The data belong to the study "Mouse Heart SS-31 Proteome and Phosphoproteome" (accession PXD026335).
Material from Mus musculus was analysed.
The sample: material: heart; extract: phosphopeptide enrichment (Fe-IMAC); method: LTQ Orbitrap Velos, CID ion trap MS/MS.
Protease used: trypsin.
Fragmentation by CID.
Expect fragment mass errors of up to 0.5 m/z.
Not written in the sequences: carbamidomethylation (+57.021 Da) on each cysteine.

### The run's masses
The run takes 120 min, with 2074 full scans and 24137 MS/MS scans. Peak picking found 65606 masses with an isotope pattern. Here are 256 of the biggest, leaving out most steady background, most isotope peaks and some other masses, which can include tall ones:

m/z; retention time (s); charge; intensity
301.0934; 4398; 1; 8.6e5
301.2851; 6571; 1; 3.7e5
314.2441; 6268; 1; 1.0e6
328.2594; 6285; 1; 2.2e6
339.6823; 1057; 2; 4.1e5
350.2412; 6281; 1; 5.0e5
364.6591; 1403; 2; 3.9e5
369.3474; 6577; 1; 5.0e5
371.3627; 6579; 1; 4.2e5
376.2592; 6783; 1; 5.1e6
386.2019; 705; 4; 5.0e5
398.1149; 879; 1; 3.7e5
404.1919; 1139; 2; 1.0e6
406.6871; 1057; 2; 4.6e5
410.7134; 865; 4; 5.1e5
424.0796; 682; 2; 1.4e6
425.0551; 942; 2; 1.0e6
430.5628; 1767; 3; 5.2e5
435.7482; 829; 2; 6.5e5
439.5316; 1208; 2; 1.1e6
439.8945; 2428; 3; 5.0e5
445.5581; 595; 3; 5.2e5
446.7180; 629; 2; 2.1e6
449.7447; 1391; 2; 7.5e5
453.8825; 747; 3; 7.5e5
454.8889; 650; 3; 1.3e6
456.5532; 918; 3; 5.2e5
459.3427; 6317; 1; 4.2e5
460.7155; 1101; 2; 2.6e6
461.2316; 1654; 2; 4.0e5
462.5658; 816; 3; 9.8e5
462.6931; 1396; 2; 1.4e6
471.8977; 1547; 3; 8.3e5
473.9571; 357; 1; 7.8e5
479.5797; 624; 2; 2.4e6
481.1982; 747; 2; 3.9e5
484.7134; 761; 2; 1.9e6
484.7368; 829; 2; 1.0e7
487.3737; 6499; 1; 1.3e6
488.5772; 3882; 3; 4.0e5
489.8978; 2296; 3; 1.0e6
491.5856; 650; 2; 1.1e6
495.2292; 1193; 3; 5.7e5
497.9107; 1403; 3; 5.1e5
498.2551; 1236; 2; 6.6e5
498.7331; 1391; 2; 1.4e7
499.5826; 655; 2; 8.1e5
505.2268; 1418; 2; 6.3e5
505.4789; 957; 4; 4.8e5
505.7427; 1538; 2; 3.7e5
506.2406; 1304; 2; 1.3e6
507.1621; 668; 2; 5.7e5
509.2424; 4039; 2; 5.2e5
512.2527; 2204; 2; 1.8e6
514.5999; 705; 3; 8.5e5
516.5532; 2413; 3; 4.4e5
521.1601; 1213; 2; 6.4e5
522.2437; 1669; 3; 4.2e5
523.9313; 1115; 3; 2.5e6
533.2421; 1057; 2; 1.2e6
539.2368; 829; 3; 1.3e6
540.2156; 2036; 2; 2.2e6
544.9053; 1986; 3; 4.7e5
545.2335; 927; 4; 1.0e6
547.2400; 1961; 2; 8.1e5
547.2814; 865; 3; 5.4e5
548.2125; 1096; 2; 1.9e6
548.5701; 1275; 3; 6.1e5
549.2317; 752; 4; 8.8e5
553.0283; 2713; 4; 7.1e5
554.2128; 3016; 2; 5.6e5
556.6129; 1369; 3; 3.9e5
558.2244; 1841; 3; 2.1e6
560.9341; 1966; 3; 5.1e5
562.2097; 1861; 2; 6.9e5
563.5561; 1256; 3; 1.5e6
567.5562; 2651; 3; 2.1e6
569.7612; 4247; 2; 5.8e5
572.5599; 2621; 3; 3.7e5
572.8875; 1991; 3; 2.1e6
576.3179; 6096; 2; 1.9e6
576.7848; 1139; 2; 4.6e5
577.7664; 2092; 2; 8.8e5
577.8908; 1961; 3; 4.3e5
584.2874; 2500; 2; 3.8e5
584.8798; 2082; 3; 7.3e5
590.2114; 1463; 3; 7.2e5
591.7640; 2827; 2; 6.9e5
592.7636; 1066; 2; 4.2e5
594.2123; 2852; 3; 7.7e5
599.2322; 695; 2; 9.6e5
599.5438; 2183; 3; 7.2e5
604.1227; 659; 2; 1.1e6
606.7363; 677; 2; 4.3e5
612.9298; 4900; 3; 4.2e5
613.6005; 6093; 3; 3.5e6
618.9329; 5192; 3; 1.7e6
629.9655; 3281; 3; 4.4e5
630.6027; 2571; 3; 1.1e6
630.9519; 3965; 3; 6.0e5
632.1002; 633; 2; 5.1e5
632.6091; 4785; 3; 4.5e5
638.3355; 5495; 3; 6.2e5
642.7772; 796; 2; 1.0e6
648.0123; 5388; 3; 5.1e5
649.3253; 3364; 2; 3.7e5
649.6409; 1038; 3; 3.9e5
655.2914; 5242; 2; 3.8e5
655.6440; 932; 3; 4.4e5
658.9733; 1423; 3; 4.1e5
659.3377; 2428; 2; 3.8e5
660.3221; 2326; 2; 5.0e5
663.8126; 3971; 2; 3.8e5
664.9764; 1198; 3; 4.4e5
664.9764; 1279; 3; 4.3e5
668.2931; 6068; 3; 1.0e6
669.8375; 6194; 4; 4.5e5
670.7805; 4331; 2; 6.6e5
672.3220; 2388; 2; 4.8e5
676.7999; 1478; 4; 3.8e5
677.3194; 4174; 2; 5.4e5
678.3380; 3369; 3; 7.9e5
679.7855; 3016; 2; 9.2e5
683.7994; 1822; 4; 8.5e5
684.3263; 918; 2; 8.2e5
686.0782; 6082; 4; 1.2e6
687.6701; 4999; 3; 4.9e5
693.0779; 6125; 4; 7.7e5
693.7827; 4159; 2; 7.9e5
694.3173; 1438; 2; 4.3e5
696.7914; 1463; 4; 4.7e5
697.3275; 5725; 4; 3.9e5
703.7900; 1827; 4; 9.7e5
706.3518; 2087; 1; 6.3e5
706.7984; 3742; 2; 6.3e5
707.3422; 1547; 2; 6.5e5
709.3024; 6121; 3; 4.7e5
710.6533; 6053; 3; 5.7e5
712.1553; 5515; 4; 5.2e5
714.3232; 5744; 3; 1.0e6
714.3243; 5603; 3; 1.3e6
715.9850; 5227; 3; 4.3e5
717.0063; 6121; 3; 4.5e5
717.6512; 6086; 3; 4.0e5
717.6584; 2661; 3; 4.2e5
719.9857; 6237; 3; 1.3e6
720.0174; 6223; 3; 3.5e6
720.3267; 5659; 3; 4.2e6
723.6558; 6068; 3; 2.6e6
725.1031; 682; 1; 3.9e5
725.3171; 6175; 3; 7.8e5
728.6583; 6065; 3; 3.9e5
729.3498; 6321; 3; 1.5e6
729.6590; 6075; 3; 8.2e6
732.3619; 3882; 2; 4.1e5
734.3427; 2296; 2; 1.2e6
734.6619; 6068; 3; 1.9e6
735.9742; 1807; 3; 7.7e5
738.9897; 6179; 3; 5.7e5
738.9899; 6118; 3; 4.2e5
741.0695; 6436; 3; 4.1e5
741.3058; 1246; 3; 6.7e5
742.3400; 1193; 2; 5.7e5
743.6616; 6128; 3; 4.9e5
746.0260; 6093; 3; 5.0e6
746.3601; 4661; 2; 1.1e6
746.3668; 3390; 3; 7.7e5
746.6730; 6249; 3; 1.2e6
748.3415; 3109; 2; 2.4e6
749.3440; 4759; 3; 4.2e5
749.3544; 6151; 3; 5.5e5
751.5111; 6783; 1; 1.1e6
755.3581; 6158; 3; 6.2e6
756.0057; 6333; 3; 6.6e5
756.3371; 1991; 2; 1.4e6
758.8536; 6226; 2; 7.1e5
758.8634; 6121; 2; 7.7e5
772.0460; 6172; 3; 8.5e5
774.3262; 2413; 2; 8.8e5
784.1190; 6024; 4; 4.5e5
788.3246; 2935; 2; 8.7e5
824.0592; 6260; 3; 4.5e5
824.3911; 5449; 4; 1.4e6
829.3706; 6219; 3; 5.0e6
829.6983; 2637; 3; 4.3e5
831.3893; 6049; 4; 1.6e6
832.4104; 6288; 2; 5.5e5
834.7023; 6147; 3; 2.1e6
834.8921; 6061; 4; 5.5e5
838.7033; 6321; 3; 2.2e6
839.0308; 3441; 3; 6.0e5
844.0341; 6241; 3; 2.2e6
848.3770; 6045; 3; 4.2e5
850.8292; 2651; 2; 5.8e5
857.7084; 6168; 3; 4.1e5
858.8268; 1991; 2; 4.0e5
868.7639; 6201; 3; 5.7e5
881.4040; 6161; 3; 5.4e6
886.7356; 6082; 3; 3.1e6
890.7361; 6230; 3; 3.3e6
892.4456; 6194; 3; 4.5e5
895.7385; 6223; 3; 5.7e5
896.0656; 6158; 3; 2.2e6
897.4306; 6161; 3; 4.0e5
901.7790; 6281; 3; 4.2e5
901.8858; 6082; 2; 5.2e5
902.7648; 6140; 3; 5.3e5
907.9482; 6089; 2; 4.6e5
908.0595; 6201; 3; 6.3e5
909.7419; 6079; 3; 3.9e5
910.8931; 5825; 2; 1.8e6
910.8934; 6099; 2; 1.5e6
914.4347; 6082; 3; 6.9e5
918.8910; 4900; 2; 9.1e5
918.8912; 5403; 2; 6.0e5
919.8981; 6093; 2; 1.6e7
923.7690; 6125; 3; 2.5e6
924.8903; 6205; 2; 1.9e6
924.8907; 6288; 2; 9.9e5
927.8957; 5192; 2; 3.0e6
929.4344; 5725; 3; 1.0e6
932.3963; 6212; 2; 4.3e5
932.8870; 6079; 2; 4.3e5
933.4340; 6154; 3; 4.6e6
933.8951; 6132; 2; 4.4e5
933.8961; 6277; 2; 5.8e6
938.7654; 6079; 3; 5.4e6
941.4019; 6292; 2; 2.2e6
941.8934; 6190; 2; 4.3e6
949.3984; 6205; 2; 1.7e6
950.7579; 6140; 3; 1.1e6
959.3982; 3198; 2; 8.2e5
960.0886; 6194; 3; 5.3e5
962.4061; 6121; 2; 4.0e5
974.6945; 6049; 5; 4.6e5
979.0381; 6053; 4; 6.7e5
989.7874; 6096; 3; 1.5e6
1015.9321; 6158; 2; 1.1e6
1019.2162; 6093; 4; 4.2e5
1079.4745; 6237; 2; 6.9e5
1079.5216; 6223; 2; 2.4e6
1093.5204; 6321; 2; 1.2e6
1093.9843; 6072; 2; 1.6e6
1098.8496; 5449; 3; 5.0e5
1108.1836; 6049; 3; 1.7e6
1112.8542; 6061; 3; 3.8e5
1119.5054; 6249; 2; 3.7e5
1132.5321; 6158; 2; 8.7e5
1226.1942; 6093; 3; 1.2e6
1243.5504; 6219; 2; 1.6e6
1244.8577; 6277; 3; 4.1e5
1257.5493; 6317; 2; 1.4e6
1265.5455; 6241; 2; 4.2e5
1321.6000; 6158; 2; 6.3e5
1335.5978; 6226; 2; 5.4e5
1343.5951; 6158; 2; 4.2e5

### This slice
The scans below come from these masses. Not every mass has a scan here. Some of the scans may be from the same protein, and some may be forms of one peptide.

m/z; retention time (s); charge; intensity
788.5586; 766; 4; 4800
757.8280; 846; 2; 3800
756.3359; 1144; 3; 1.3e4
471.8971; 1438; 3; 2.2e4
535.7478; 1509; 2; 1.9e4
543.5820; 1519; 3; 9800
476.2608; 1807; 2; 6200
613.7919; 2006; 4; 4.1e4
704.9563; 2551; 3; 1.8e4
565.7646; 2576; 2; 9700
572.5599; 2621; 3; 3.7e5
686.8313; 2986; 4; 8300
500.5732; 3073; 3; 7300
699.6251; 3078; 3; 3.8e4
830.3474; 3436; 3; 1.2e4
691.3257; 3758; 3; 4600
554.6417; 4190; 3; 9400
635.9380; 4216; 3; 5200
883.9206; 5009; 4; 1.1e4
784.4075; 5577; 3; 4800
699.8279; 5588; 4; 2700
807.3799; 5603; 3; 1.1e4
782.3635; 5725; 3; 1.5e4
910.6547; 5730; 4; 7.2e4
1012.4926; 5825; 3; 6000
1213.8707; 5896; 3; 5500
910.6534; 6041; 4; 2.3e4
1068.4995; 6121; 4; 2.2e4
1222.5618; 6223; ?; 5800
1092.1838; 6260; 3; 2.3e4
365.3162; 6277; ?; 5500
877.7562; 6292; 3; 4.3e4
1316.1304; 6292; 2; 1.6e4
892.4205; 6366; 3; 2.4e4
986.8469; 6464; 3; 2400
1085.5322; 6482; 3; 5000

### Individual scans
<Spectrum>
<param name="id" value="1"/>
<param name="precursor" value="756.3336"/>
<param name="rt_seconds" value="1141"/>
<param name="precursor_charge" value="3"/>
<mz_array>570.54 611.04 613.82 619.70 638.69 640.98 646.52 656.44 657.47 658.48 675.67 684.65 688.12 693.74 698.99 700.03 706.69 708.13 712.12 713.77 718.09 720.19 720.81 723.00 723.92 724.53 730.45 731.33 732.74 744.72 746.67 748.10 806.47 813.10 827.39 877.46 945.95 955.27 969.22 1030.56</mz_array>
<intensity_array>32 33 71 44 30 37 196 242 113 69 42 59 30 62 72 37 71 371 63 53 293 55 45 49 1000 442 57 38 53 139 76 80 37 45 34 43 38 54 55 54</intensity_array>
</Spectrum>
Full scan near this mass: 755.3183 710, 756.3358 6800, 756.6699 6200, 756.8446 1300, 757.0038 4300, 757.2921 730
Sequences that fit:
* AGSDGEANKAEERES(+79.97)PTVSPR, probability 0.75
* AGSDGEANKAEERESPTVS(+79.97)PR, probability 0.05
Too few site-determining ions to place the modification firmly.
Peaks accounted for, taking the likeliest candidate:
- 646.52: y17(3+)
- 656.44: y6
- 657.47: y6 M+1
- 723.92: precursor-H3PO4(3+)
- 1030.56: b11

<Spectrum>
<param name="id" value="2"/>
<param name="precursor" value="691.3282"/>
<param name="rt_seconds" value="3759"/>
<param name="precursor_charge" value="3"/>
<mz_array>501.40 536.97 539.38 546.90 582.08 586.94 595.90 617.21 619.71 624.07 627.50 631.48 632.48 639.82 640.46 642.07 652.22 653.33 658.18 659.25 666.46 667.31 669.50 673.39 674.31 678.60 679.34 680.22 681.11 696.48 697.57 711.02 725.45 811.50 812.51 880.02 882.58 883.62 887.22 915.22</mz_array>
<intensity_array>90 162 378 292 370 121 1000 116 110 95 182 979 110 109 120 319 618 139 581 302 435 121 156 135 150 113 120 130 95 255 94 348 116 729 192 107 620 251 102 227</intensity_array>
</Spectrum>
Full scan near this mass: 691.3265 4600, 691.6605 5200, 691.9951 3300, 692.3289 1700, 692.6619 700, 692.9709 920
Sequences that fit:
* RCS(+79.97)PAPAQELADPNLAGPK, probability 0.90
Peaks accounted for:
- 539.38: b9(2+)
- 546.90: b10-H3PO4(2+)
- 595.90: b10(2+)
- 631.48: b11(2+)
- 639.82: b12-H3PO4(2+)
- 652.22: b5
- 653.33: b5 M+1
- 696.48: y7
- 697.57: y7 M+1
- 711.02: y14(2+)
- 811.50: y8
- 812.51: y8 M+1
- 882.58: y9
- 883.62: y9 M+1
- 915.22: b17(2+)

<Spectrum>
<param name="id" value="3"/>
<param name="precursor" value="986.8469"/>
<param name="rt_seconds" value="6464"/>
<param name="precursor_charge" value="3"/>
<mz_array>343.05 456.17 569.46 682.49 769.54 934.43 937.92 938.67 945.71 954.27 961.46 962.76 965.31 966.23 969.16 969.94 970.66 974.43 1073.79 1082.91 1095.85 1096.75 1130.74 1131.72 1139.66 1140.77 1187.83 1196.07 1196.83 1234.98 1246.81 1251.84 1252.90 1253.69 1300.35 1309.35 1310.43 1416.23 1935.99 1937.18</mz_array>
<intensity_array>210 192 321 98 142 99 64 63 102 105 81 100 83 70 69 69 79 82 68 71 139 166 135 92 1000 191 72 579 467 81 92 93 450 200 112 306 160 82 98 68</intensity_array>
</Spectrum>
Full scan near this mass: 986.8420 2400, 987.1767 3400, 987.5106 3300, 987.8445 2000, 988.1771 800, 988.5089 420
Sequences that fit:
* (+27.99)-GEQILLSDNAASLAVQAFLQMCNLPVK, probability 0.40
Peaks accounted for:
- 343.05: b3 or y3
- 456.17: b4 or y4
- 569.46: b5
- 682.49: b6
- 769.54: b7
- 945.71: y17(2+)
- 970.66: a9
- 1095.85: y20(2+)
- 1196.07: y22(2+)
- 1251.84: b23(2+) or y23(2+)

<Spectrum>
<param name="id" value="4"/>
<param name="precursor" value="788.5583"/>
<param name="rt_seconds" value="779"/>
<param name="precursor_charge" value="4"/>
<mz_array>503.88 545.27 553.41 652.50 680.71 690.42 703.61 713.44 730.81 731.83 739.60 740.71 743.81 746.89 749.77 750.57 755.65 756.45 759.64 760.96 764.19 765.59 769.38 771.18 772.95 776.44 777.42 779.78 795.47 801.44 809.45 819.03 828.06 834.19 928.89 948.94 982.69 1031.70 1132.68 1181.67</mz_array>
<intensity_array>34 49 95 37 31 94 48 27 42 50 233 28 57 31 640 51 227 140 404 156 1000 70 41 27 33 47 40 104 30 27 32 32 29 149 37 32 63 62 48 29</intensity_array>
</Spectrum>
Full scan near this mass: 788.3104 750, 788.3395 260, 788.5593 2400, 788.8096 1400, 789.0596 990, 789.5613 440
Sequences that fit: no reliable match

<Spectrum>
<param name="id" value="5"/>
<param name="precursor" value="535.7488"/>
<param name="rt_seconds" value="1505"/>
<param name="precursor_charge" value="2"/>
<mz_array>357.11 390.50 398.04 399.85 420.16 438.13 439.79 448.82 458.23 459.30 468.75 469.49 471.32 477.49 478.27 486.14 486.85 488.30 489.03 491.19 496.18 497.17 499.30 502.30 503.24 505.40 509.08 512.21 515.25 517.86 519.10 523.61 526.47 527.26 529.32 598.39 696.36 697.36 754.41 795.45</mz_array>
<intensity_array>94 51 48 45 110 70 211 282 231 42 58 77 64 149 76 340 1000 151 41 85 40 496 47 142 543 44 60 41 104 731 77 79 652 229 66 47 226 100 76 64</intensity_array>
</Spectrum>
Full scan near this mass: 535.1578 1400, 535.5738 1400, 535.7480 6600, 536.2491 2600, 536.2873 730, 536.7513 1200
Sequences that fit:
* SSTVS(+79.97)APVSR, probability 0.99
Peaks accounted for:
- 357.11: b4-H2O
- 448.82: y8(2+)
- 458.23: y4
- 459.30: y4 M+1
- 486.85: precursor-H3PO4(2+)
- 512.21: y5-NH3
- 515.25: b6-H3PO4
- 526.47: precursor-H2O(2+)
- 529.32: y5
- 598.39: y6-H3PO4
- 696.36: y6
- 795.45: y7

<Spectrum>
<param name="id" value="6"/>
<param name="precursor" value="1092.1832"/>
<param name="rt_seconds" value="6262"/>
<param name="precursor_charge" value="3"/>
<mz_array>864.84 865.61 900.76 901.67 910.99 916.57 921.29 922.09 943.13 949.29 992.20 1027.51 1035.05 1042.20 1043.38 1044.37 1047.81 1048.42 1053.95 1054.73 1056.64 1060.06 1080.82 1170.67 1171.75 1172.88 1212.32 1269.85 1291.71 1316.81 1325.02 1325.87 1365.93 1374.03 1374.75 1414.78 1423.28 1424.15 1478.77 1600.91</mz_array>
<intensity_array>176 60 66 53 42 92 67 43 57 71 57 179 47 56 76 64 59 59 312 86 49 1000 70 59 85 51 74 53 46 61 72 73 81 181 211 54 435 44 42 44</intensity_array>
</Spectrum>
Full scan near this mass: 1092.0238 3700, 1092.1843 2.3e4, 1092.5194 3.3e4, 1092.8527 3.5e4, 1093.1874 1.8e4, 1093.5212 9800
Sequences that fit:
* ATEEPS(+79.97)GTGS(+79.97)DELIKSDQVNGVLVLSLLDK, probability 0.25
* ATEEPS(+79.97)GT(+79.97)GSDELIKSDQVNGVLVLSLLDK, probability 0.25
* AT(+79.97)EEPS(+79.97)GTGSDELIKSDQVNGVLVLSLLDK, probability 0.10
* ATEEPSGT(+79.97)GS(+79.97)DELIKSDQVNGVLVLSLLDK, probability 0.10
Too few site-determining ions to place the modification firmly.
Peaks accounted for, taking the likeliest candidate:
- 864.84: y16(2+)
- 900.76: y8
- 916.57: y25(3+)
- 921.29: y17(2+)
- 1042.20: y19(2+)
- 1056.64: y10
- 1170.67: y11
- 1269.85: y12
- 1374.03: y25(2+) or y26-H3PO4(2+)

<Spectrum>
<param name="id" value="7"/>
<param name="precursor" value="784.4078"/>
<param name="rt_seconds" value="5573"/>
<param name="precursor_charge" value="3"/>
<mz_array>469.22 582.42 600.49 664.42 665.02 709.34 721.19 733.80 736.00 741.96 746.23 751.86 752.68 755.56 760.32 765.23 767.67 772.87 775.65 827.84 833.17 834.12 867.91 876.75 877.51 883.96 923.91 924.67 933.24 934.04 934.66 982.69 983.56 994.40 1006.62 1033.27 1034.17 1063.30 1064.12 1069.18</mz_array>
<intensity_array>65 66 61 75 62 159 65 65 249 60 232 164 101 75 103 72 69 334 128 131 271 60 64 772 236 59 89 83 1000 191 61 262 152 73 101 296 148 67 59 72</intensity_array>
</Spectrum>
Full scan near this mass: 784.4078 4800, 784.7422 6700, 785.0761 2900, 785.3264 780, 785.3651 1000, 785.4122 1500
Sequences that fit:
* AGSATVLSGS(+79.97)IAGLEGGSQLALRR, probability 0.75
* AGSATVLS(+79.97)GSIAGLEGGSQLALRR, probability 0.10
* AGSATVLSGSIAGLEGGS(+79.97)QLALRR, probability 0.05
Too few site-determining ions to place the modification firmly.
Peaks accounted for, taking the likeliest candidate:
- 469.22: b6-H2O
- 582.42: b7-H2O
- 664.42: y13(2+)
- 721.19: y14(2+)
- 751.86: precursor-H3PO4(3+)
- 833.17: y16(2+)
- 876.75: y17(2+)
- 883.96: y18-H3PO4(2+)
- 933.24: y18(2+)
- 982.69: y19(2+)
- 1033.27: y20(2+)
- 1063.30: y22-H3PO4(2+)

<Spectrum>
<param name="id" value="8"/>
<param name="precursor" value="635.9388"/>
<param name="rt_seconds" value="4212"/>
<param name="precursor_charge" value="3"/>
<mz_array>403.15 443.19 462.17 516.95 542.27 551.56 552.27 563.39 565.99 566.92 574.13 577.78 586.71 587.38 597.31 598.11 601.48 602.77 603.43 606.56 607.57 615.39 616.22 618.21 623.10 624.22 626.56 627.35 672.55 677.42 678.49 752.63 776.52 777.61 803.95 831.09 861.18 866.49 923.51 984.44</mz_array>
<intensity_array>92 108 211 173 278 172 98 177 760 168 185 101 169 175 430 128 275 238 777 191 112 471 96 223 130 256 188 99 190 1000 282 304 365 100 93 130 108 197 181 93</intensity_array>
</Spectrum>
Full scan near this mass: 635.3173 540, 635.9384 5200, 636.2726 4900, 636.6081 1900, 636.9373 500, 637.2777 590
Sequences that fit:
* LDS(+79.97)RAEACFVNCVER, probability 0.99
Peaks accounted for:
- 516.95: b9-H3PO4(2+)
- 542.27: y8(2+)
- 552.27: b4
- 563.39: y4
- 565.99: b9(2+)
- 577.78: y9(2+)
- 603.43: precursor-H3PO4(3+)
- 606.56: b10-H2O(2+)
- 615.39: b10(2+)
- 672.55: b11(2+)
- 677.42: y5
- 678.49: y5 M+1
- 752.63: b12(2+)
- 776.52: y6
- 777.61: y6 M+1
- 866.49: b14(2+)
- 923.51: y7

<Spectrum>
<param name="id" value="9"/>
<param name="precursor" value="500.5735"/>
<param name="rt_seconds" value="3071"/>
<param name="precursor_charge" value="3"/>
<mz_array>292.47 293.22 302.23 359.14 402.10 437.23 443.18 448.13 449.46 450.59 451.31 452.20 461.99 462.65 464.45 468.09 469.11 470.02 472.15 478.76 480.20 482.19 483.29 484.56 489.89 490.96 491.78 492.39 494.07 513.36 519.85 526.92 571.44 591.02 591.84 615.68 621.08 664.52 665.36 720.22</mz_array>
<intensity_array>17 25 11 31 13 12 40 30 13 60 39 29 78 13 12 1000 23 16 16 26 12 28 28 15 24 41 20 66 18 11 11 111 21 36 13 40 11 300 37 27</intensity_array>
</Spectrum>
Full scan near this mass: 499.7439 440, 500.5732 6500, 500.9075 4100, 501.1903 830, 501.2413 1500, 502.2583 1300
Sequences that fit:
* ATFKPGFS(+79.97)PQPSR, probability 0.95
Peaks accounted for:
- 359.14: y3
- 448.13: b4
- 468.09: precursor-H3PO4(3+)
- 526.92: y9(2+)
- 591.02: y10(2+)
- 664.52: y11(2+)

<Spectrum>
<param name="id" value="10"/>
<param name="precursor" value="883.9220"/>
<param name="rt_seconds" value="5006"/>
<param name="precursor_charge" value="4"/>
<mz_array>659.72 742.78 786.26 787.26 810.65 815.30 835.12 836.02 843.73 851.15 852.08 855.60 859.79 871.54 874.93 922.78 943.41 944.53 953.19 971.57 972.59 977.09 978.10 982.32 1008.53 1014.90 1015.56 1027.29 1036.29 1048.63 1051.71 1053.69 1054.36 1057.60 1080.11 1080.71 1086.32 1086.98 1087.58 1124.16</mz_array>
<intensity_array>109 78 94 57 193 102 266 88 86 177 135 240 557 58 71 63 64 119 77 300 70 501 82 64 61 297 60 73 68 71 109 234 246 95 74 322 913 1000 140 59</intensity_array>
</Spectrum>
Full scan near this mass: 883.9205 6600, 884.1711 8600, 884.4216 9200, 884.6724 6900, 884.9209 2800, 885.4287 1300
Sequences that fit:
* YLSQLAEEGLKETEGTDSPS(+79.97)PERGGIGPHLER, probability 0.60
* YLSQLAEEGLKETEGTDS(+79.97)PSPERGGIGPHLER, probability 0.25
Too few site-determining ions to place the modification firmly.
Peaks accounted for, taking the likeliest candidate:
- 810.65: y22(3+)
- 835.12: y15(2+)
- 859.79: precursor-H3PO4(4+)
- 971.57: y18(2+)
- 1036.29: y19(2+)
- 1086.98: y20(2+)
- 1087.58: b10-NH3 or b31-H3PO4(3+)

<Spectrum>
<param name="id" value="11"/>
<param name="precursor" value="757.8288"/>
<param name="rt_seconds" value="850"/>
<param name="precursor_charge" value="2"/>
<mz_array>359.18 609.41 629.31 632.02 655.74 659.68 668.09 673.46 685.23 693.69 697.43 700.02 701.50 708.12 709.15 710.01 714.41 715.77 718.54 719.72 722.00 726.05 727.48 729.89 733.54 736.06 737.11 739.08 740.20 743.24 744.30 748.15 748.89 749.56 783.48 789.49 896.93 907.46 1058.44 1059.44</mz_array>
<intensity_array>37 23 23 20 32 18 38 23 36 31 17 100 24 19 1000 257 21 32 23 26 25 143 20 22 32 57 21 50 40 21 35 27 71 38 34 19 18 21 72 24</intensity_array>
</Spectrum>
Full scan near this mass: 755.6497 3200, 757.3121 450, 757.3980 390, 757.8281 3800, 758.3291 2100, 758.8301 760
Sequences that fit: no reliable match

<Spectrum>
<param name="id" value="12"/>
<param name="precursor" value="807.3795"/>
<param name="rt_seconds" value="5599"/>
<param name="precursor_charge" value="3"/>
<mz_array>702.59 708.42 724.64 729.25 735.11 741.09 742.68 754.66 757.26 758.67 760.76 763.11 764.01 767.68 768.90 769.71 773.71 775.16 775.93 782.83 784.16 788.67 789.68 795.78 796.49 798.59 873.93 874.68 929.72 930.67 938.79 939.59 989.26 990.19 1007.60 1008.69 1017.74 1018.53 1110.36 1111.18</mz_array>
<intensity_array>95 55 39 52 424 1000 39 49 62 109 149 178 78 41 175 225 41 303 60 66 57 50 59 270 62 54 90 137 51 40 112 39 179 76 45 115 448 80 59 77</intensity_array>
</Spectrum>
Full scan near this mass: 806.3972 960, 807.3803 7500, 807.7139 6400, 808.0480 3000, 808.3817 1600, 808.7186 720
Sequences that fit:
* LSWGTENLDNVALSSS(+79.97)PIHSGR, probability 0.50
* LSWGTENLDNVALSSSPIHS(+79.97)GR, probability 0.20
* LSWGTENLDNVALSS(+79.97)SPIHSGR, probability 0.10
* LSWGTENLDNVALS(+79.97)SSPIHSGR, probability 0.10
Too few site-determining ions to place the modification firmly.
Peaks accounted for, taking the likeliest candidate:
- 741.09: y20(3+)
- 760.76: y14(2+)
- 769.71: y21(3+)
- 775.16: precursor-H3PO4(3+)
- 873.93: y16(2+)
- 938.79: y17(2+)
- 989.26: y18(2+)
- 1008.69: y19-H2O(2+)
- 1017.74: y19(2+)

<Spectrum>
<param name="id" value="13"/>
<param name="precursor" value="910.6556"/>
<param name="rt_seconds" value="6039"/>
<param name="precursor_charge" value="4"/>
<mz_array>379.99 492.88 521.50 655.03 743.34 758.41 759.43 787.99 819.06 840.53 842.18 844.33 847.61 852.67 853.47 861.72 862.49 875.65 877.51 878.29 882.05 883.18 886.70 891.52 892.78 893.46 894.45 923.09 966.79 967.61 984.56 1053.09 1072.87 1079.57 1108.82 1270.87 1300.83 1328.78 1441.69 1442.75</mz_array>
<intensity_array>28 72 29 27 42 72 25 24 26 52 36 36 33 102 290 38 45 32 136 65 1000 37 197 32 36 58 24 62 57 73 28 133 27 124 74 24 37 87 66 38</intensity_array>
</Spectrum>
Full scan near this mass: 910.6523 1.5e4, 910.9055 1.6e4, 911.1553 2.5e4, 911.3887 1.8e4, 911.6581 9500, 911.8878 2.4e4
Sequences that fit:
* (+42.01)-M(+15.99)EDVTLHIVERPYSGFPDASS(+79.97)EGPEPTQGEAR, probability 0.45
* (+42.01)-M(+15.99)EDVTLHIVERPYSGFPDAS(+79.97)SEGPEPTQGEAR, probability 0.40
Too few site-determining ions to place the modification firmly.
Peaks accounted for, taking the likeliest candidate:
- 492.88: y9(2+)
- 758.41: y7
- 759.43: y7 M+1
- 853.47: b23-H3PO4(3+)
- 882.05: y24(3+)
- 893.46: b15(2+)
- 984.56: y9
- 1079.57: b9-NH3
- 1108.82: b19(2+)
- 1328.78: b23(2+)

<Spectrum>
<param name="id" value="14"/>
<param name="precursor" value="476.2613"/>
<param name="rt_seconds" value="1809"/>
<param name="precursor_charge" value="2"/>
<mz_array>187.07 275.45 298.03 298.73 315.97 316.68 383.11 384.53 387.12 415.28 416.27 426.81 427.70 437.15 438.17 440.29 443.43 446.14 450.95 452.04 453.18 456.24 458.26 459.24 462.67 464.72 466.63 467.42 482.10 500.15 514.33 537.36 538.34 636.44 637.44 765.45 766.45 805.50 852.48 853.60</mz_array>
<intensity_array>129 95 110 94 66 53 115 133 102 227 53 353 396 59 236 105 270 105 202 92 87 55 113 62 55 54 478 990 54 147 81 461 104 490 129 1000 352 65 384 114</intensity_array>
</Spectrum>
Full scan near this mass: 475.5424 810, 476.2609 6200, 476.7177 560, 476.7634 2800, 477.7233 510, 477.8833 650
Sequences that fit:
* GEEVYVKK, probability 0.98
Peaks accounted for:
- 187.07: b2
- 298.03: b3-H2O
- 415.28: b4
- 416.27: b4 M+1
- 467.42: precursor-H2O(2+)
- 537.36: y4
- 538.34: y4 M+1
- 636.44: y5
- 637.44: y5 M+1
- 765.45: y6
- 766.45: y6 M+1
- 805.50: b7

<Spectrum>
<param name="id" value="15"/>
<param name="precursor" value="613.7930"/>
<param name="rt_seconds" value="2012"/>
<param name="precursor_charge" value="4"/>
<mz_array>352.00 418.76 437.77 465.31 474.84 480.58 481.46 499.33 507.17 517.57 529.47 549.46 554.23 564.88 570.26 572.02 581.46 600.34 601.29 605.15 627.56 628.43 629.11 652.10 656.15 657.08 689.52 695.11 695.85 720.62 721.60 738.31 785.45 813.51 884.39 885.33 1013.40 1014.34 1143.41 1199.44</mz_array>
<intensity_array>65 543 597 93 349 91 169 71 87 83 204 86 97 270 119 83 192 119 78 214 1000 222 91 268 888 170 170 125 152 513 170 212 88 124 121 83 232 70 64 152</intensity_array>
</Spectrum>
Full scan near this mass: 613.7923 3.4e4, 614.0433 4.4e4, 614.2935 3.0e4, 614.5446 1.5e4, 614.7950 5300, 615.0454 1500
Sequences that fit:
* S(+79.97)PTVKGLM(+15.99)EALS(+79.97)EKYGLPVEK, probability 0.45
* S(+79.97)PTVKGLM(+15.99)EALSEKY(+79.97)GLPVEK, probability 0.25
* S(+79.97)PT(+79.97)VKGLM(+15.99)EALSEKYGLPVEK, probability 0.10
* SPTVKGLM(+15.99)EALS(+79.97)EKY(+79.97)GLPVEK, probability 0.05
Too few site-determining ions to place the modification firmly.
Peaks accounted for, taking the likeliest candidate:
- 465.31: b4
- 695.85: b12(2+)
- 1143.41: y20(2+)

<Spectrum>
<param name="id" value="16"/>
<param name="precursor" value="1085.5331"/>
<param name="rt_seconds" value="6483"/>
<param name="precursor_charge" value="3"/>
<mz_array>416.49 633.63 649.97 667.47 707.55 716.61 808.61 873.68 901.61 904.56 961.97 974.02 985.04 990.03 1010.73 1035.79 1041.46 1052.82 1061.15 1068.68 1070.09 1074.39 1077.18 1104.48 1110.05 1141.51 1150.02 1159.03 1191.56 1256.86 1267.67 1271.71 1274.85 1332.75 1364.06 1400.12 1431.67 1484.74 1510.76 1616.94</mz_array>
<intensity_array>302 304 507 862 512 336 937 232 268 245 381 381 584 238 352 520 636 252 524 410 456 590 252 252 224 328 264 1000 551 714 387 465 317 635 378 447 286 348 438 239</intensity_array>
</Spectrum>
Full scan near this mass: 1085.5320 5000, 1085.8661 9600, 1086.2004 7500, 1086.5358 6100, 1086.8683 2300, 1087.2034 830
Sequences that fit:
* (+42.01)-S(+79.97)LVAEAFVSQIAATEPWPENATLYQQLR, probability 0.60
* (+42.01)-SLVAEAFVS(+79.97)QIAATEPWPENATLYQQLR, probability 0.25
* (+42.01)-SLVAEAFVSQIAAT(+79.97)EPWPENATLYQQLR, probability 0.05
Too few site-determining ions to place the modification firmly.
Peaks accounted for, taking the likeliest candidate:
- 416.49: y3
- 707.55: y5
- 808.61: y13(2+)
- 904.56: y7-NH3
- 961.97: b17(2+)
- 1010.73: b18(2+)
- 1052.82: precursor-H3PO4(3+)
- 1150.02: y20-H2O(2+) or y20-NH3(2+)
- 1159.03: y20(2+)
- 1267.67: b11
- 1274.85: b23(2+)
- 1332.75: y11
- 1510.76: b14

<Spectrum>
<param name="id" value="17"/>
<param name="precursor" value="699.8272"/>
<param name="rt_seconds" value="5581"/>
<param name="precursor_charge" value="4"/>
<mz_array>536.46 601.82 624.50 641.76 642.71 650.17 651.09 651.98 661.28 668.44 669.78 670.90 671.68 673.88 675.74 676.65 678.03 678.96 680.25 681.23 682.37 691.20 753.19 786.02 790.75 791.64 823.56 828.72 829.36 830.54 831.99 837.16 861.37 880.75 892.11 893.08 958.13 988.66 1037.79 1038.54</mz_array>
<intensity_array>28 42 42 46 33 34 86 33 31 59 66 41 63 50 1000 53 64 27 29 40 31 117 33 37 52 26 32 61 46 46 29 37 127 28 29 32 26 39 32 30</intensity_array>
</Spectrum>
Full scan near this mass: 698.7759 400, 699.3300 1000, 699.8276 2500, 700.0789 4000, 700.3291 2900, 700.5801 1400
Sequences that fit:
* S(+79.97)KLDWESFKEEEGIGEELAIHNR, probability 0.15
* SKLDWES(+79.97)FKEEEGIGEELAIHNR, probability 0.15
Too few site-determining ions to place the modification firmly.
Peaks accounted for, taking the likeliest candidate:
- 675.74: precursor-H3PO4(4+)
- 681.23: b11-H3PO4(2+)
- 988.66: b17-H3PO4(2+)
- 1038.54: y9

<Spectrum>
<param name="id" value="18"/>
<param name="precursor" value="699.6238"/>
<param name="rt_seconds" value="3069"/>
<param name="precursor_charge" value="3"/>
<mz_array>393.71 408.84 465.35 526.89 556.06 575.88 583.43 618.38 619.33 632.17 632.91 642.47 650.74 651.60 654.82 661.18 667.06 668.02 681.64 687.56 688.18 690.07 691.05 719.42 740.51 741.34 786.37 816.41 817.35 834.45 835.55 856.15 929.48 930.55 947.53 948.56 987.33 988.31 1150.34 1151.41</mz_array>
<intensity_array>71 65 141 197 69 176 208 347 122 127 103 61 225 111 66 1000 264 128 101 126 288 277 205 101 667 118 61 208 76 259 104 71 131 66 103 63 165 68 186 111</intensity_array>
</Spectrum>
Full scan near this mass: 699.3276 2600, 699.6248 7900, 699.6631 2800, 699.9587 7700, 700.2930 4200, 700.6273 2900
Sequences that fit:
* RGSGS(+79.97)SEDMYLDTPTSASR, probability 0.35
* RGS(+79.97)GSSEDMYLDTPTSASR, probability 0.35
* RGSGSS(+79.97)EDMYLDTPTSASR, probability 0.20
Too few site-determining ions to place the modification firmly.
Peaks accounted for, taking the likeliest candidate:
- 465.35: y9-H2O(2+)
- 526.89: b10-H3PO4(2+)
- 556.06: y10(2+)
- 575.88: b10(2+)
- 583.43: b11-H3PO4(2+)
- 618.38: y6
- 619.33: y6 M+1
- 632.17: b11(2+)
- 667.06: precursor-H3PO4(3+)
- 690.07: b12(2+)
- 719.42: y7
- 740.51: b13(2+)
- 816.41: y8-H2O
- 817.35: y8-H2O M+1
- 834.45: y8
- 835.55: y8 M+1
- 929.48: y9-H2O
- 930.55: y9-H2O M+1
- 947.53: y9
- 948.56: y9 M+1
- 987.33: b9
- 988.31: b9 M+1
- 1150.34: b10
- 1151.41: b10 M+1

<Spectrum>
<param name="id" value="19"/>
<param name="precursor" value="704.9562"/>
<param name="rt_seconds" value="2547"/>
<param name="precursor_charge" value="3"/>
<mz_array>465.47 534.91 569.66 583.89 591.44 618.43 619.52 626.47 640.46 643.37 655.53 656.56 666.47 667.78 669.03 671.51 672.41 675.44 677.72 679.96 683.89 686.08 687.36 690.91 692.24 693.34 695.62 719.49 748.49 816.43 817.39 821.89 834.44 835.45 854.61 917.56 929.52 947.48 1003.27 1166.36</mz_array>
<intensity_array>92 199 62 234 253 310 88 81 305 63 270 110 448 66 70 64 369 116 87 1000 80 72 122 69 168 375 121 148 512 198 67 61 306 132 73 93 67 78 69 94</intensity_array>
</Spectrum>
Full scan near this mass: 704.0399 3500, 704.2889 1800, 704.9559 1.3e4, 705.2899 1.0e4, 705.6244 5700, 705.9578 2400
Sequences that fit:
* RGSGS(+79.97)SEDM(+15.99)YLDTPTSASR, probability 0.30
* RGSGSS(+79.97)EDM(+15.99)YLDTPTSASR, probability 0.30
* RGS(+79.97)GSSEDM(+15.99)YLDTPTSASR, probability 0.25
Too few site-determining ions to place the modification firmly.
Peaks accounted for, taking the likeliest candidate:
- 465.47: y9-H2O(2+)
- 534.91: b10-H3PO4(2+)
- 583.89: b10(2+)
- 591.44: b11-H3PO4(2+)
- 618.43: y6
- 619.52: y6 M+1
- 640.46: b11(2+)
- 643.37: b7-H3PO4
- 672.41: precursor-H3PO4(3+)
- 719.49: y7
- 748.49: b13(2+)
- 816.43: y8-H2O
- 834.44: y8
- 835.45: y8 M+1
- 917.56: b17-H2O(2+)
- 929.52: y9-H2O
- 947.48: y9
- 1003.27: b9
- 1166.36: b10

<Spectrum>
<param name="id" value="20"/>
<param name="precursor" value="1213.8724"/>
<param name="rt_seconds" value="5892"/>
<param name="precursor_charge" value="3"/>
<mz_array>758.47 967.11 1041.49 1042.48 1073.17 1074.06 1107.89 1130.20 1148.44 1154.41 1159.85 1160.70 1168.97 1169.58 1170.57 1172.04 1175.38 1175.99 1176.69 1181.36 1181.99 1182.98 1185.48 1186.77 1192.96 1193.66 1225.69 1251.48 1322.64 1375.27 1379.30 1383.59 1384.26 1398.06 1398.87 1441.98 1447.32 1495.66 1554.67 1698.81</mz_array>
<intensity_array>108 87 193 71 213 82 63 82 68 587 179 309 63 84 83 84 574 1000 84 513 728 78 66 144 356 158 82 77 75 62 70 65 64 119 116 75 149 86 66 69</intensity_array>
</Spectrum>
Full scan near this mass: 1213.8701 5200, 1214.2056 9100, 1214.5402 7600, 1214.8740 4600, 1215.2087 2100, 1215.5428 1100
Sequences that fit:
* (+42.01)-M(+15.99)EDVTLHIVERPYSGFPDASS(+79.97)EGPEPTQGEAR, probability 0.50
* (+42.01)-M(+15.99)EDVTLHIVERPYSGFPDAS(+79.97)SEGPEPTQGEAR, probability 0.30
* (+42.01)-M(+15.99)EDVTLHIVERPYS(+79.97)GFPDASSEGPEPTQGEAR, probability 0.05
Too few site-determining ions to place the modification firmly.
Peaks accounted for, taking the likeliest candidate:
- 758.47: y7
- 967.11: b16(2+)
- 1041.49: y10
- 1042.48: y10 M+1
- 1073.17: b18(2+)
- 1107.89: y30(3+)
- 1130.20: y21(2+)
- 1170.57: y11
- 1181.36: precursor-H3PO4(3+)
- 1186.77: b21-H3PO4(2+)
- 1225.69: b10
- 1251.48: b22-H3PO4(2+)
- 1398.06: y26-H3PO4(2+)
- 1441.98: b25(2+)
- 1447.32: y26(2+)
- 1495.66: y14

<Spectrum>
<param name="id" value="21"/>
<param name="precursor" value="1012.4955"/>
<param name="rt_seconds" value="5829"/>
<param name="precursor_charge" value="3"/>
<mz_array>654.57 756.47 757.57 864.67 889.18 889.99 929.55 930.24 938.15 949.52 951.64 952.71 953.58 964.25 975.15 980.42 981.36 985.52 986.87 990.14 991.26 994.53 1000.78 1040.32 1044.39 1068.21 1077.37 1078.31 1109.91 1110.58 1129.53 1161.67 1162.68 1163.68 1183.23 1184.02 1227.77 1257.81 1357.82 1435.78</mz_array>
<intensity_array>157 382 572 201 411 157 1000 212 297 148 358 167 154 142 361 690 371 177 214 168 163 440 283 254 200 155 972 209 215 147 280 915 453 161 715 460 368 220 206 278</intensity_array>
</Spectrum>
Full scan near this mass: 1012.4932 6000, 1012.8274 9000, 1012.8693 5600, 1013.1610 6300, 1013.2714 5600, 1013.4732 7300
Sequences that fit:
* RASGAPEAEGPLSCQS(+79.97)PVPISPLPTPSPR, probability 0.70
* RAS(+79.97)GAPEAEGPLSCQSPVPISPLPTPSPR, probability 0.10
* RASGAPEAEGPLS(+79.97)CQSPVPISPLPTPSPR, probability 0.10
Too few site-determining ions to place the modification firmly.
Peaks accounted for, taking the likeliest candidate:
- 654.57: y6
- 756.47: b15(2+)
- 864.67: y8
- 889.18: b18-H3PO4(2+)
- 938.15: b18(2+)
- 951.64: y9
- 952.71: y9 M+1
- 986.87: b19(2+)
- 1161.67: y11
- 1162.68: y11 M+1
- 1357.82: y13

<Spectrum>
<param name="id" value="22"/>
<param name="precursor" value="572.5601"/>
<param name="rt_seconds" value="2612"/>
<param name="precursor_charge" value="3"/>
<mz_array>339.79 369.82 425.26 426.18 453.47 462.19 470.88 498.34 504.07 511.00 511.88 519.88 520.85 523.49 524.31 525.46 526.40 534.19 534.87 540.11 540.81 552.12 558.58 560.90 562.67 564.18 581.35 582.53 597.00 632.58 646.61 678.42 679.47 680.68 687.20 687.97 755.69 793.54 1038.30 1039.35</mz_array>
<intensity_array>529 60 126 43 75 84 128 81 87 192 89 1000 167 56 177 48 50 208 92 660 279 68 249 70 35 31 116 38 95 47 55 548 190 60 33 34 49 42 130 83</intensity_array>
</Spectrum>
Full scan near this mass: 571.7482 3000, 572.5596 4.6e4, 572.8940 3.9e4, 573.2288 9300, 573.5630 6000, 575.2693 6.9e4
Sequences that fit: none found

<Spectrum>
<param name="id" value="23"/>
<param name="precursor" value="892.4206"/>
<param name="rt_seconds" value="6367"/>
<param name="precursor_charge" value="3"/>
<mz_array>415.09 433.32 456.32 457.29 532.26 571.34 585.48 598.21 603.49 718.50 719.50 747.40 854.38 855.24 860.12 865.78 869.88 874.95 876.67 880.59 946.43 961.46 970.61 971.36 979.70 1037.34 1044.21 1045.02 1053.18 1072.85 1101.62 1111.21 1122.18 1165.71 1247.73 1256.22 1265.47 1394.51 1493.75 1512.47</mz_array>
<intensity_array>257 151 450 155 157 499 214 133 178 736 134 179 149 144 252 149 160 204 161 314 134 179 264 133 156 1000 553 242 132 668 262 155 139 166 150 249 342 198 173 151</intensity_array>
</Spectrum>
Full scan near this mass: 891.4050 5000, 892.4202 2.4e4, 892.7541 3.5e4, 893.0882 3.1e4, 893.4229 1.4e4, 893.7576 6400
Sequences that fit:
* (+27.99)-TVGM(+15.99)VAGDEESYEVFADLFDPVIK, probability 0.40
Peaks accounted for:
- 415.09: b4-H2O
- 433.32: b4
- 456.32: y4
- 457.29: y4 M+1
- 532.26: b5
- 571.34: y5
- 718.50: y6
- 719.50: y6 M+1
- 747.40: a8 or b14-H2O(2+)
- 865.78: b16(2+)
- 946.43: y8
- 970.61: b18-H2O(2+)
- 979.70: b18(2+)
- 1037.34: y18(2+)
- 1044.21: b19-H2O(2+)
- 1053.18: b19(2+)
- 1072.85: y19(2+)
- 1101.62: b20-H2O(2+)
- 1122.18: y20(2+)
- 1256.22: b23-H2O(2+)
- 1265.47: b23(2+) or b12-H2O
- 1394.51: b13-H2O

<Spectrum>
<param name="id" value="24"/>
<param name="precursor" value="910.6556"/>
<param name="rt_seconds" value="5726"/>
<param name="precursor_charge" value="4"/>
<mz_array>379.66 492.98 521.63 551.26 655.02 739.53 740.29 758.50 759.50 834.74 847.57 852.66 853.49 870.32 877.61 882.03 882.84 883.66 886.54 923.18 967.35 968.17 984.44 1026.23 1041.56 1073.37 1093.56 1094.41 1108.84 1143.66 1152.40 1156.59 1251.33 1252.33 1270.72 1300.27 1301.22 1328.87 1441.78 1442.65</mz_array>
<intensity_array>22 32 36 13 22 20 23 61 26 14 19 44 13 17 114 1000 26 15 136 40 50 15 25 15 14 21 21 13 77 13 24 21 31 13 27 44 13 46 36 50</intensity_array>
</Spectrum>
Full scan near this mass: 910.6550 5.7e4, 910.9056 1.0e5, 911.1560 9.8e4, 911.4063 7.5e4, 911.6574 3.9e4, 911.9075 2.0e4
Sequences that fit:
* (+42.01)-M(+15.99)EDVTLHIVERPYSGFPDAS(+79.97)SEGPEPTQGEAR, probability 0.35
* (+42.01)-M(+15.99)EDVTLHIVERPYSGFPDASS(+79.97)EGPEPTQGEAR, probability 0.20
* (+42.01)-M(+15.99)EDVTLHIVERPYS(+79.97)GFPDASSEGPEPTQGEAR, probability 0.15
* (+42.01)-M(+15.99)EDVTLHIVERPY(+79.97)SGFPDASSEGPEPTQGEAR, probability 0.10
Too few site-determining ions to place the modification firmly.
Peaks accounted for, taking the likeliest candidate:
- 379.66: y7(2+)
- 492.98: y9(2+)
- 758.50: y7
- 759.50: y7 M+1
- 882.03: y24(3+)
- 886.54: precursor-H3PO4(4+)
- 984.44: y9
- 1108.84: b19(2+)
- 1152.40: y11-H2O
- 1251.33: b22-H3PO4(2+)
- 1300.27: b22(2+)

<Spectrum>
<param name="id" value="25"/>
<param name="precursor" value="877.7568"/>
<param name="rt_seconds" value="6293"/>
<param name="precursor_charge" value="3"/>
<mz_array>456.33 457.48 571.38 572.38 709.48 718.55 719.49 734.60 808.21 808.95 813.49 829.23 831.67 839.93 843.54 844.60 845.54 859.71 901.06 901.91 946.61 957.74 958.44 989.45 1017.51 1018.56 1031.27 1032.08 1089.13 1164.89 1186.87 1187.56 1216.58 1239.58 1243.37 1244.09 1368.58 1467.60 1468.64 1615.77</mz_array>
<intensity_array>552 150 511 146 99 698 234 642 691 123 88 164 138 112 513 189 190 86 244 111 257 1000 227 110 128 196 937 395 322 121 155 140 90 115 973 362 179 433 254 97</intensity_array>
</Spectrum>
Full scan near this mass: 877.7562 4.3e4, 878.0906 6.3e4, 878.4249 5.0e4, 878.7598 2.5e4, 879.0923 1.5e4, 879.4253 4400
Sequences that fit:
* TVGMVAGDEESYEVFADLFDPVIK, probability 0.90
Peaks accounted for:
- 456.33: y4
- 457.48: y4 M+1
- 571.38: y5
- 572.38: y5 M+1
- 718.55: y6
- 719.49: y6 M+1
- 734.60: b14(2+)
- 808.21: b15(2+)
- 831.67: y7
- 843.54: b16(2+)
- 901.06: b17(2+)
- 946.61: y8
- 957.74: b18(2+)
- 989.45: b10
- 1017.51: y9
- 1031.27: b19(2+)
- 1186.87: b22(2+)
- 1187.56: y21(2+)
- 1239.58: b12
- 1243.37: b23(2+)
- 1368.58: b13
- 1467.60: b14
- 1468.64: b14 M+1

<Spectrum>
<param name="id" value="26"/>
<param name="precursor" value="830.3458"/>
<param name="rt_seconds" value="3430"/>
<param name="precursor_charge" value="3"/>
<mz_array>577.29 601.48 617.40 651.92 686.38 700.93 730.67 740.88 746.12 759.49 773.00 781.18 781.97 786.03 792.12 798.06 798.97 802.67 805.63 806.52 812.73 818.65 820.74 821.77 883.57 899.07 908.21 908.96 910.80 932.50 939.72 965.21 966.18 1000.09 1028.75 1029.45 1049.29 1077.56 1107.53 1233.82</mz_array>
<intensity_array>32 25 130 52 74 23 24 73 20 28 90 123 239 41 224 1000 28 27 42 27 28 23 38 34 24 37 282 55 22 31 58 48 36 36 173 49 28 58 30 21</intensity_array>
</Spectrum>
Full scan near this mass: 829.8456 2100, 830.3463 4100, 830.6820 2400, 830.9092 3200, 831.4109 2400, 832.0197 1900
Sequences that fit: no confident match

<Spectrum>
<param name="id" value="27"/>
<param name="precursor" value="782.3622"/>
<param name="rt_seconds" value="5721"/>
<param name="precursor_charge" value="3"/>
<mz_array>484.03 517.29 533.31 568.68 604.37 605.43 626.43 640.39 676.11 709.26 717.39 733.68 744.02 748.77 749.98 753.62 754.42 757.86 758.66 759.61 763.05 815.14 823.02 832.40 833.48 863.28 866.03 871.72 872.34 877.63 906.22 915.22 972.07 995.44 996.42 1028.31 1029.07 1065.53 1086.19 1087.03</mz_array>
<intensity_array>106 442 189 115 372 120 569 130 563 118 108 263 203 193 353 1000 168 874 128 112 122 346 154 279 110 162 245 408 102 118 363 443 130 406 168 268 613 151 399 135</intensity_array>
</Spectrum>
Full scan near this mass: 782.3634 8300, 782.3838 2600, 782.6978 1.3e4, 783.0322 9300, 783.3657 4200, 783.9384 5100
Sequences that fit:
* RGTGGVDT(+79.97)AAVADVYDISNIDR, probability 0.55
* RGT(+79.97)GGVDTAAVADVYDISNIDR, probability 0.45
Too few site-determining ions to place the modification firmly.
Peaks accounted for, taking the likeliest candidate:
- 484.03: b10(2+) or b11-H3PO4(2+)
- 517.29: y4
- 533.31: b11(2+)
- 568.68: b12(2+)
- 604.37: y5
- 605.43: y5 M+1
- 626.43: b13(2+)
- 676.11: b14(2+)
- 717.39: y6
- 749.98: precursor-H3PO4(3+)
- 815.14: b16(2+)
- 832.40: y7
- 833.48: y7 M+1
- 866.03: b18-H3PO4(2+)
- 871.72: b17(2+)
- 915.22: b18(2+)
- 972.07: b19(2+)
- 995.44: y8
- 996.42: y8 M+1
- 1065.53: b11
- 1086.19: b21(2+)

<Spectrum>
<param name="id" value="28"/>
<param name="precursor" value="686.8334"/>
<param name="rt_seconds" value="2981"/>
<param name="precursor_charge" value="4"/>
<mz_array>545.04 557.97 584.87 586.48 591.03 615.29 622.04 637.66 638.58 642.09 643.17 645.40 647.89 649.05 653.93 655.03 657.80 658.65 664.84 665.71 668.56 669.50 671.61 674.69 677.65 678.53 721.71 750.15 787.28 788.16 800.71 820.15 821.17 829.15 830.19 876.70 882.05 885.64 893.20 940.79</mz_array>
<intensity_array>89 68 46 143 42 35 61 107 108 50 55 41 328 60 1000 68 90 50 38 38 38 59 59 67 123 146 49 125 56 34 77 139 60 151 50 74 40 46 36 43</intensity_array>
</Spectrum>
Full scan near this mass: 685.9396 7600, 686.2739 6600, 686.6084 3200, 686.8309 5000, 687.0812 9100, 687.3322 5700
Sequences that fit:
* SHSS(+79.97)PASLQLGTGAGAAGGPAQQHAHLR, probability 0.50
* S(+79.97)HSSPASLQLGTGAGAAGGPAQQHAHLR, probability 0.15
* SHSSPAS(+79.97)LQLGTGAGAAGGPAQQHAHLR, probability 0.15
* SHS(+79.97)SPASLQLGTGAGAAGGPAQQHAHLR, probability 0.10
Too few site-determining ions to place the modification firmly.
Peaks accounted for, taking the likeliest candidate:
- 545.04: b10(2+)
- 586.48: y11(2+)
- 750.15: y16(2+)
- 820.15: y18-H2O(2+) or b26(3+)
- 829.15: y18(2+)

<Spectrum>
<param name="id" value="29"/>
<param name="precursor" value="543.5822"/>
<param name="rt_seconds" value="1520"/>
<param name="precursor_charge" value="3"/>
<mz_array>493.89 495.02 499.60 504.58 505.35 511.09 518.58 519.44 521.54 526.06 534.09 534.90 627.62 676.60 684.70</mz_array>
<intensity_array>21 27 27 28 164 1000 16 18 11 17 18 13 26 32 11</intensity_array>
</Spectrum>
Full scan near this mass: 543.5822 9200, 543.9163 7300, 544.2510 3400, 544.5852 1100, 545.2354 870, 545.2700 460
Sequences that fit:
* YNSHSLENES(+79.97)IKK, probability 0.25
* YNS(+79.97)HSLENESIKK, probability 0.20
* YNSHS(+79.97)LENESIKK, probability 0.10
Too few site-determining ions to place the modification firmly.
Peaks accounted for, taking the likeliest candidate:
- 511.09: precursor-H3PO4(3+)
- 627.62: y11-H3PO4(2+)
- 676.60: y11(2+)

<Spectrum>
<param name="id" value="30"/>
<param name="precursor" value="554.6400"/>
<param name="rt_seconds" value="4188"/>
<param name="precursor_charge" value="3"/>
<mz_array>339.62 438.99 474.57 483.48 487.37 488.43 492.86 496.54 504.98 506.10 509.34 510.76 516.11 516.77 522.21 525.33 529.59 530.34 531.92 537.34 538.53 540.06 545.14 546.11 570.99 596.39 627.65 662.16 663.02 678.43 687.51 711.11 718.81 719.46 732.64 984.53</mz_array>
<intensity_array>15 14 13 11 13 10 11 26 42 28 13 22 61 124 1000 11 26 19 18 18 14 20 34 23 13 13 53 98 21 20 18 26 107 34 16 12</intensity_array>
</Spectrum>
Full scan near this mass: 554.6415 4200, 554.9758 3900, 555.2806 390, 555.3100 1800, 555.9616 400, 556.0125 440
Sequences that fit:
* KLS(+79.97)LRPTVAELQAR, probability 0.99
Peaks accounted for:
- 522.21: precursor-H3PO4(3+)
- 627.65: y11(2+)
- 662.16: y12-H3PO4(2+)
- 678.43: b5
- 711.11: y12(2+)
- 718.81: y13-H3PO4(2+)

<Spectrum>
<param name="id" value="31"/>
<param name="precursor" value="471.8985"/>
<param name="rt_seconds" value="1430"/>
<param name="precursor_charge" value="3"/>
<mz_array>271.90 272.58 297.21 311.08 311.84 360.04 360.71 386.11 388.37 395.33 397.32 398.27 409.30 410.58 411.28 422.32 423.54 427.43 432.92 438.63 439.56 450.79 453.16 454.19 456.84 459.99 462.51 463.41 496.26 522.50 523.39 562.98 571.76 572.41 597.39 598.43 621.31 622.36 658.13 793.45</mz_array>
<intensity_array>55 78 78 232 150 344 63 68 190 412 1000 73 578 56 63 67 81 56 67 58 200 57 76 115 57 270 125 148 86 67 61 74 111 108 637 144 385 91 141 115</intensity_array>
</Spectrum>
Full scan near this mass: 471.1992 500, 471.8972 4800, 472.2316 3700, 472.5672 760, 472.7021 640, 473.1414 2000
Sequences that fit:
* T(+79.97)ESKAYGSIIHK, probability 0.70
* TES(+79.97)KAYGSIIHK, probability 0.20
Too few site-determining ions to place the modification firmly.
Peaks accounted for, taking the likeliest candidate:
- 311.08: b2
- 360.04: b7-H3PO4(2+)
- 397.32: y3
- 409.30: y7(2+) or b7(2+)
- 423.54: b11(3+)
- 439.56: precursor-H3PO4(3+)
- 597.39: y5
- 598.43: y5 M+1

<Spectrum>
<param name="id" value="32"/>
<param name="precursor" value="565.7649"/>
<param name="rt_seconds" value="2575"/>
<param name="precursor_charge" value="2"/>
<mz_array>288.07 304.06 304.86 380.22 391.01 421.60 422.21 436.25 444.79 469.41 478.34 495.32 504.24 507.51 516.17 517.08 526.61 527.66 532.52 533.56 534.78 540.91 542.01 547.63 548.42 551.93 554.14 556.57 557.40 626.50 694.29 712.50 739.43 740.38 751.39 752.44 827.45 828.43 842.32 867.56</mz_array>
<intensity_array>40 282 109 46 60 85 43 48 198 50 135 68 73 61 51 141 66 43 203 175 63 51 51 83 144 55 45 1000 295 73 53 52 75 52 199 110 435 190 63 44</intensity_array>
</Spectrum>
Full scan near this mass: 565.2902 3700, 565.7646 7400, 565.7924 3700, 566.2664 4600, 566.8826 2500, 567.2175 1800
Sequences that fit:
* (+27.99)-ITHGQFDER, probability 0.80
Peaks accounted for:
- 304.06: y2
- 380.22: b3
- 444.79: y7(2+)
- 495.32: y8(2+)
- 548.42: b5-NH3 or y4-H2O
- 556.57: precursor-H2O(2+)
- 712.50: b6
- 751.39: y6
- 752.44: y6 M+1
- 827.45: b7
- 828.43: b7 M+1

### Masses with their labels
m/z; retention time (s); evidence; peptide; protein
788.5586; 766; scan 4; unknown; -
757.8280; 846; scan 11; unknown; -
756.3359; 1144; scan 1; AGSDGEANKAEERES(+79.97)PTVSPR (uncertain); Alpk3, if the peptide is right
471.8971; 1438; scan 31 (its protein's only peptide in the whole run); T(+79.97)ESKAYGSIIHK (site uncertain); Zbtb17 (rests on one peptide)
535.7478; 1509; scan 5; SSTVS(+79.97)APVSR; Myo18a
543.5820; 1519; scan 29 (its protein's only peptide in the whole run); YNSHSLENES(+79.97)IKK (only a guess); Mtm1, if the peptide is right (rests on one peptide)
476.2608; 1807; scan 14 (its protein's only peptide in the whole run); GEEVYVKK; Tie1 (rests on one peptide)
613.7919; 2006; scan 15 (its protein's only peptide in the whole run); S(+79.97)PTVKGLM(+15.99)EALS(+79.97)EKYGLPVEK (site uncertain); Grhl2 (rests on one peptide)
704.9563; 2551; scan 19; RGSGS(+79.97)SEDM(+15.99)YLDTPTSASR (site uncertain); Ppp1r3a
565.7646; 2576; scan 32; (+27.99)-ITHGQFDER (uncertain); Ckmt2, if the peptide is right
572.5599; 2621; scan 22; unknown; -
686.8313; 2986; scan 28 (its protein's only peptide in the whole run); SHSS(+79.97)PASLQLGTGAGAAGGPAQQHAHLR (site uncertain); Wwtr1 (rests on one peptide)
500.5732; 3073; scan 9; ATFKPGFS(+79.97)PQPSR; Ppp1r3a
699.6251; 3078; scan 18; RGSGS(+79.97)SEDMYLDTPTSASR (site uncertain); Ppp1r3a
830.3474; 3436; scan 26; unknown; -
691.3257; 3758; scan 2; RCS(+79.97)PAPAQELADPNLAGPK; Myo18a
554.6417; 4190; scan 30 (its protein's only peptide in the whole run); KLS(+79.97)LRPTVAELQAR; Phactr2 (rests on one peptide)
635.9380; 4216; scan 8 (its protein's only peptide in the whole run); LDS(+79.97)RAEACFVNCVER; Timm8a1 (rests on one peptide)
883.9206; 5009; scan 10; YLSQLAEEGLKETEGTDSPS(+79.97)PERGGIGPHLER (site uncertain); Rbm20
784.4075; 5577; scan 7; AGSATVLSGS(+79.97)IAGLEGGSQLALRR (site uncertain); Myo18a
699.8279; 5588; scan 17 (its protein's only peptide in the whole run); S(+79.97)KLDWESFKEEEGIGEELAIHNR (only a guess); Cfdp1, if the peptide is right (rests on one peptide)
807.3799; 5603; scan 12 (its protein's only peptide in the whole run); LSWGTENLDNVALSSS(+79.97)PIHSGR (site uncertain); Ank2 (rests on one peptide)
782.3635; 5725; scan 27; RGTGGVDT(+79.97)AAVADVYDISNIDR (site uncertain); Ckmt2
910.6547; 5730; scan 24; (+42.01)-M(+15.99)EDVTLHIVERPYSGFPDAS(+79.97)SEGPEPTQGEAR (site uncertain); Cavin1
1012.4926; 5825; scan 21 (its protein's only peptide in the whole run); RASGAPEAEGPLSCQS(+79.97)PVPISPLPTPSPR (site uncertain); Camk2b (rests on one peptide)
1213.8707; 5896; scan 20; (+42.01)-M(+15.99)EDVTLHIVERPYSGFPDASS(+79.97)EGPEPTQGEAR (site uncertain); Cavin1
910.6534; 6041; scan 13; (+42.01)-M(+15.99)EDVTLHIVERPYSGFPDASS(+79.97)EGPEPTQGEAR (site uncertain); Cavin1
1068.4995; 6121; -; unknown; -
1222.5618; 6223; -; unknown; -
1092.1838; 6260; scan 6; ATEEPS(+79.97)GTGS(+79.97)DELIKSDQVNGVLVLSLLDK (only a guess); Cavin1, if the peptide is right
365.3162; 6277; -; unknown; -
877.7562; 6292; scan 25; TVGMVAGDEESYEVFADLFDPVIK; Ckmt2
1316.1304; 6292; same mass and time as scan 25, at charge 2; TVGMVAGDEESYEVFADLFDPVIK; Ckmt2
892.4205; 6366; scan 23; (+27.99)-TVGM(+15.99)VAGDEESYEVFADLFDPVIK (only a guess); Ckmt2, if the peptide is right
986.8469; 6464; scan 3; (+27.99)-GEQILLSDNAASLAVQAFLQMCNLPVK (only a guess); Mtx2, if the peptide is right
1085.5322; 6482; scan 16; (+42.01)-S(+79.97)LVAEAFVSQIAATEPWPENATLYQQLR (site uncertain); Mtx2

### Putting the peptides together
- Scans 2, 5 and 7: 3 peptides of Unconventional myosin-XVIIIa (Myo18a, A0A4Y5WWJ7). These scans cover residues 233-251, 945-968 and 2085-2094 of its 2409 residues.
- Scans 9, 18 and 19: 2 peptides of Protein phosphatase 1 regulatory subunit 3A (Ppp1r3a, Q99MR9). These scans cover residues 33-64 of its 1089 residues.
- Scans 25 and 27: 2 peptides of Creatine kinase S-type, mitochondrial (Ckmt2, Q6P8J7). These scans cover residues 105-128 and 354-375 of its 419 residues. Scans 23 and 32 may belong here too.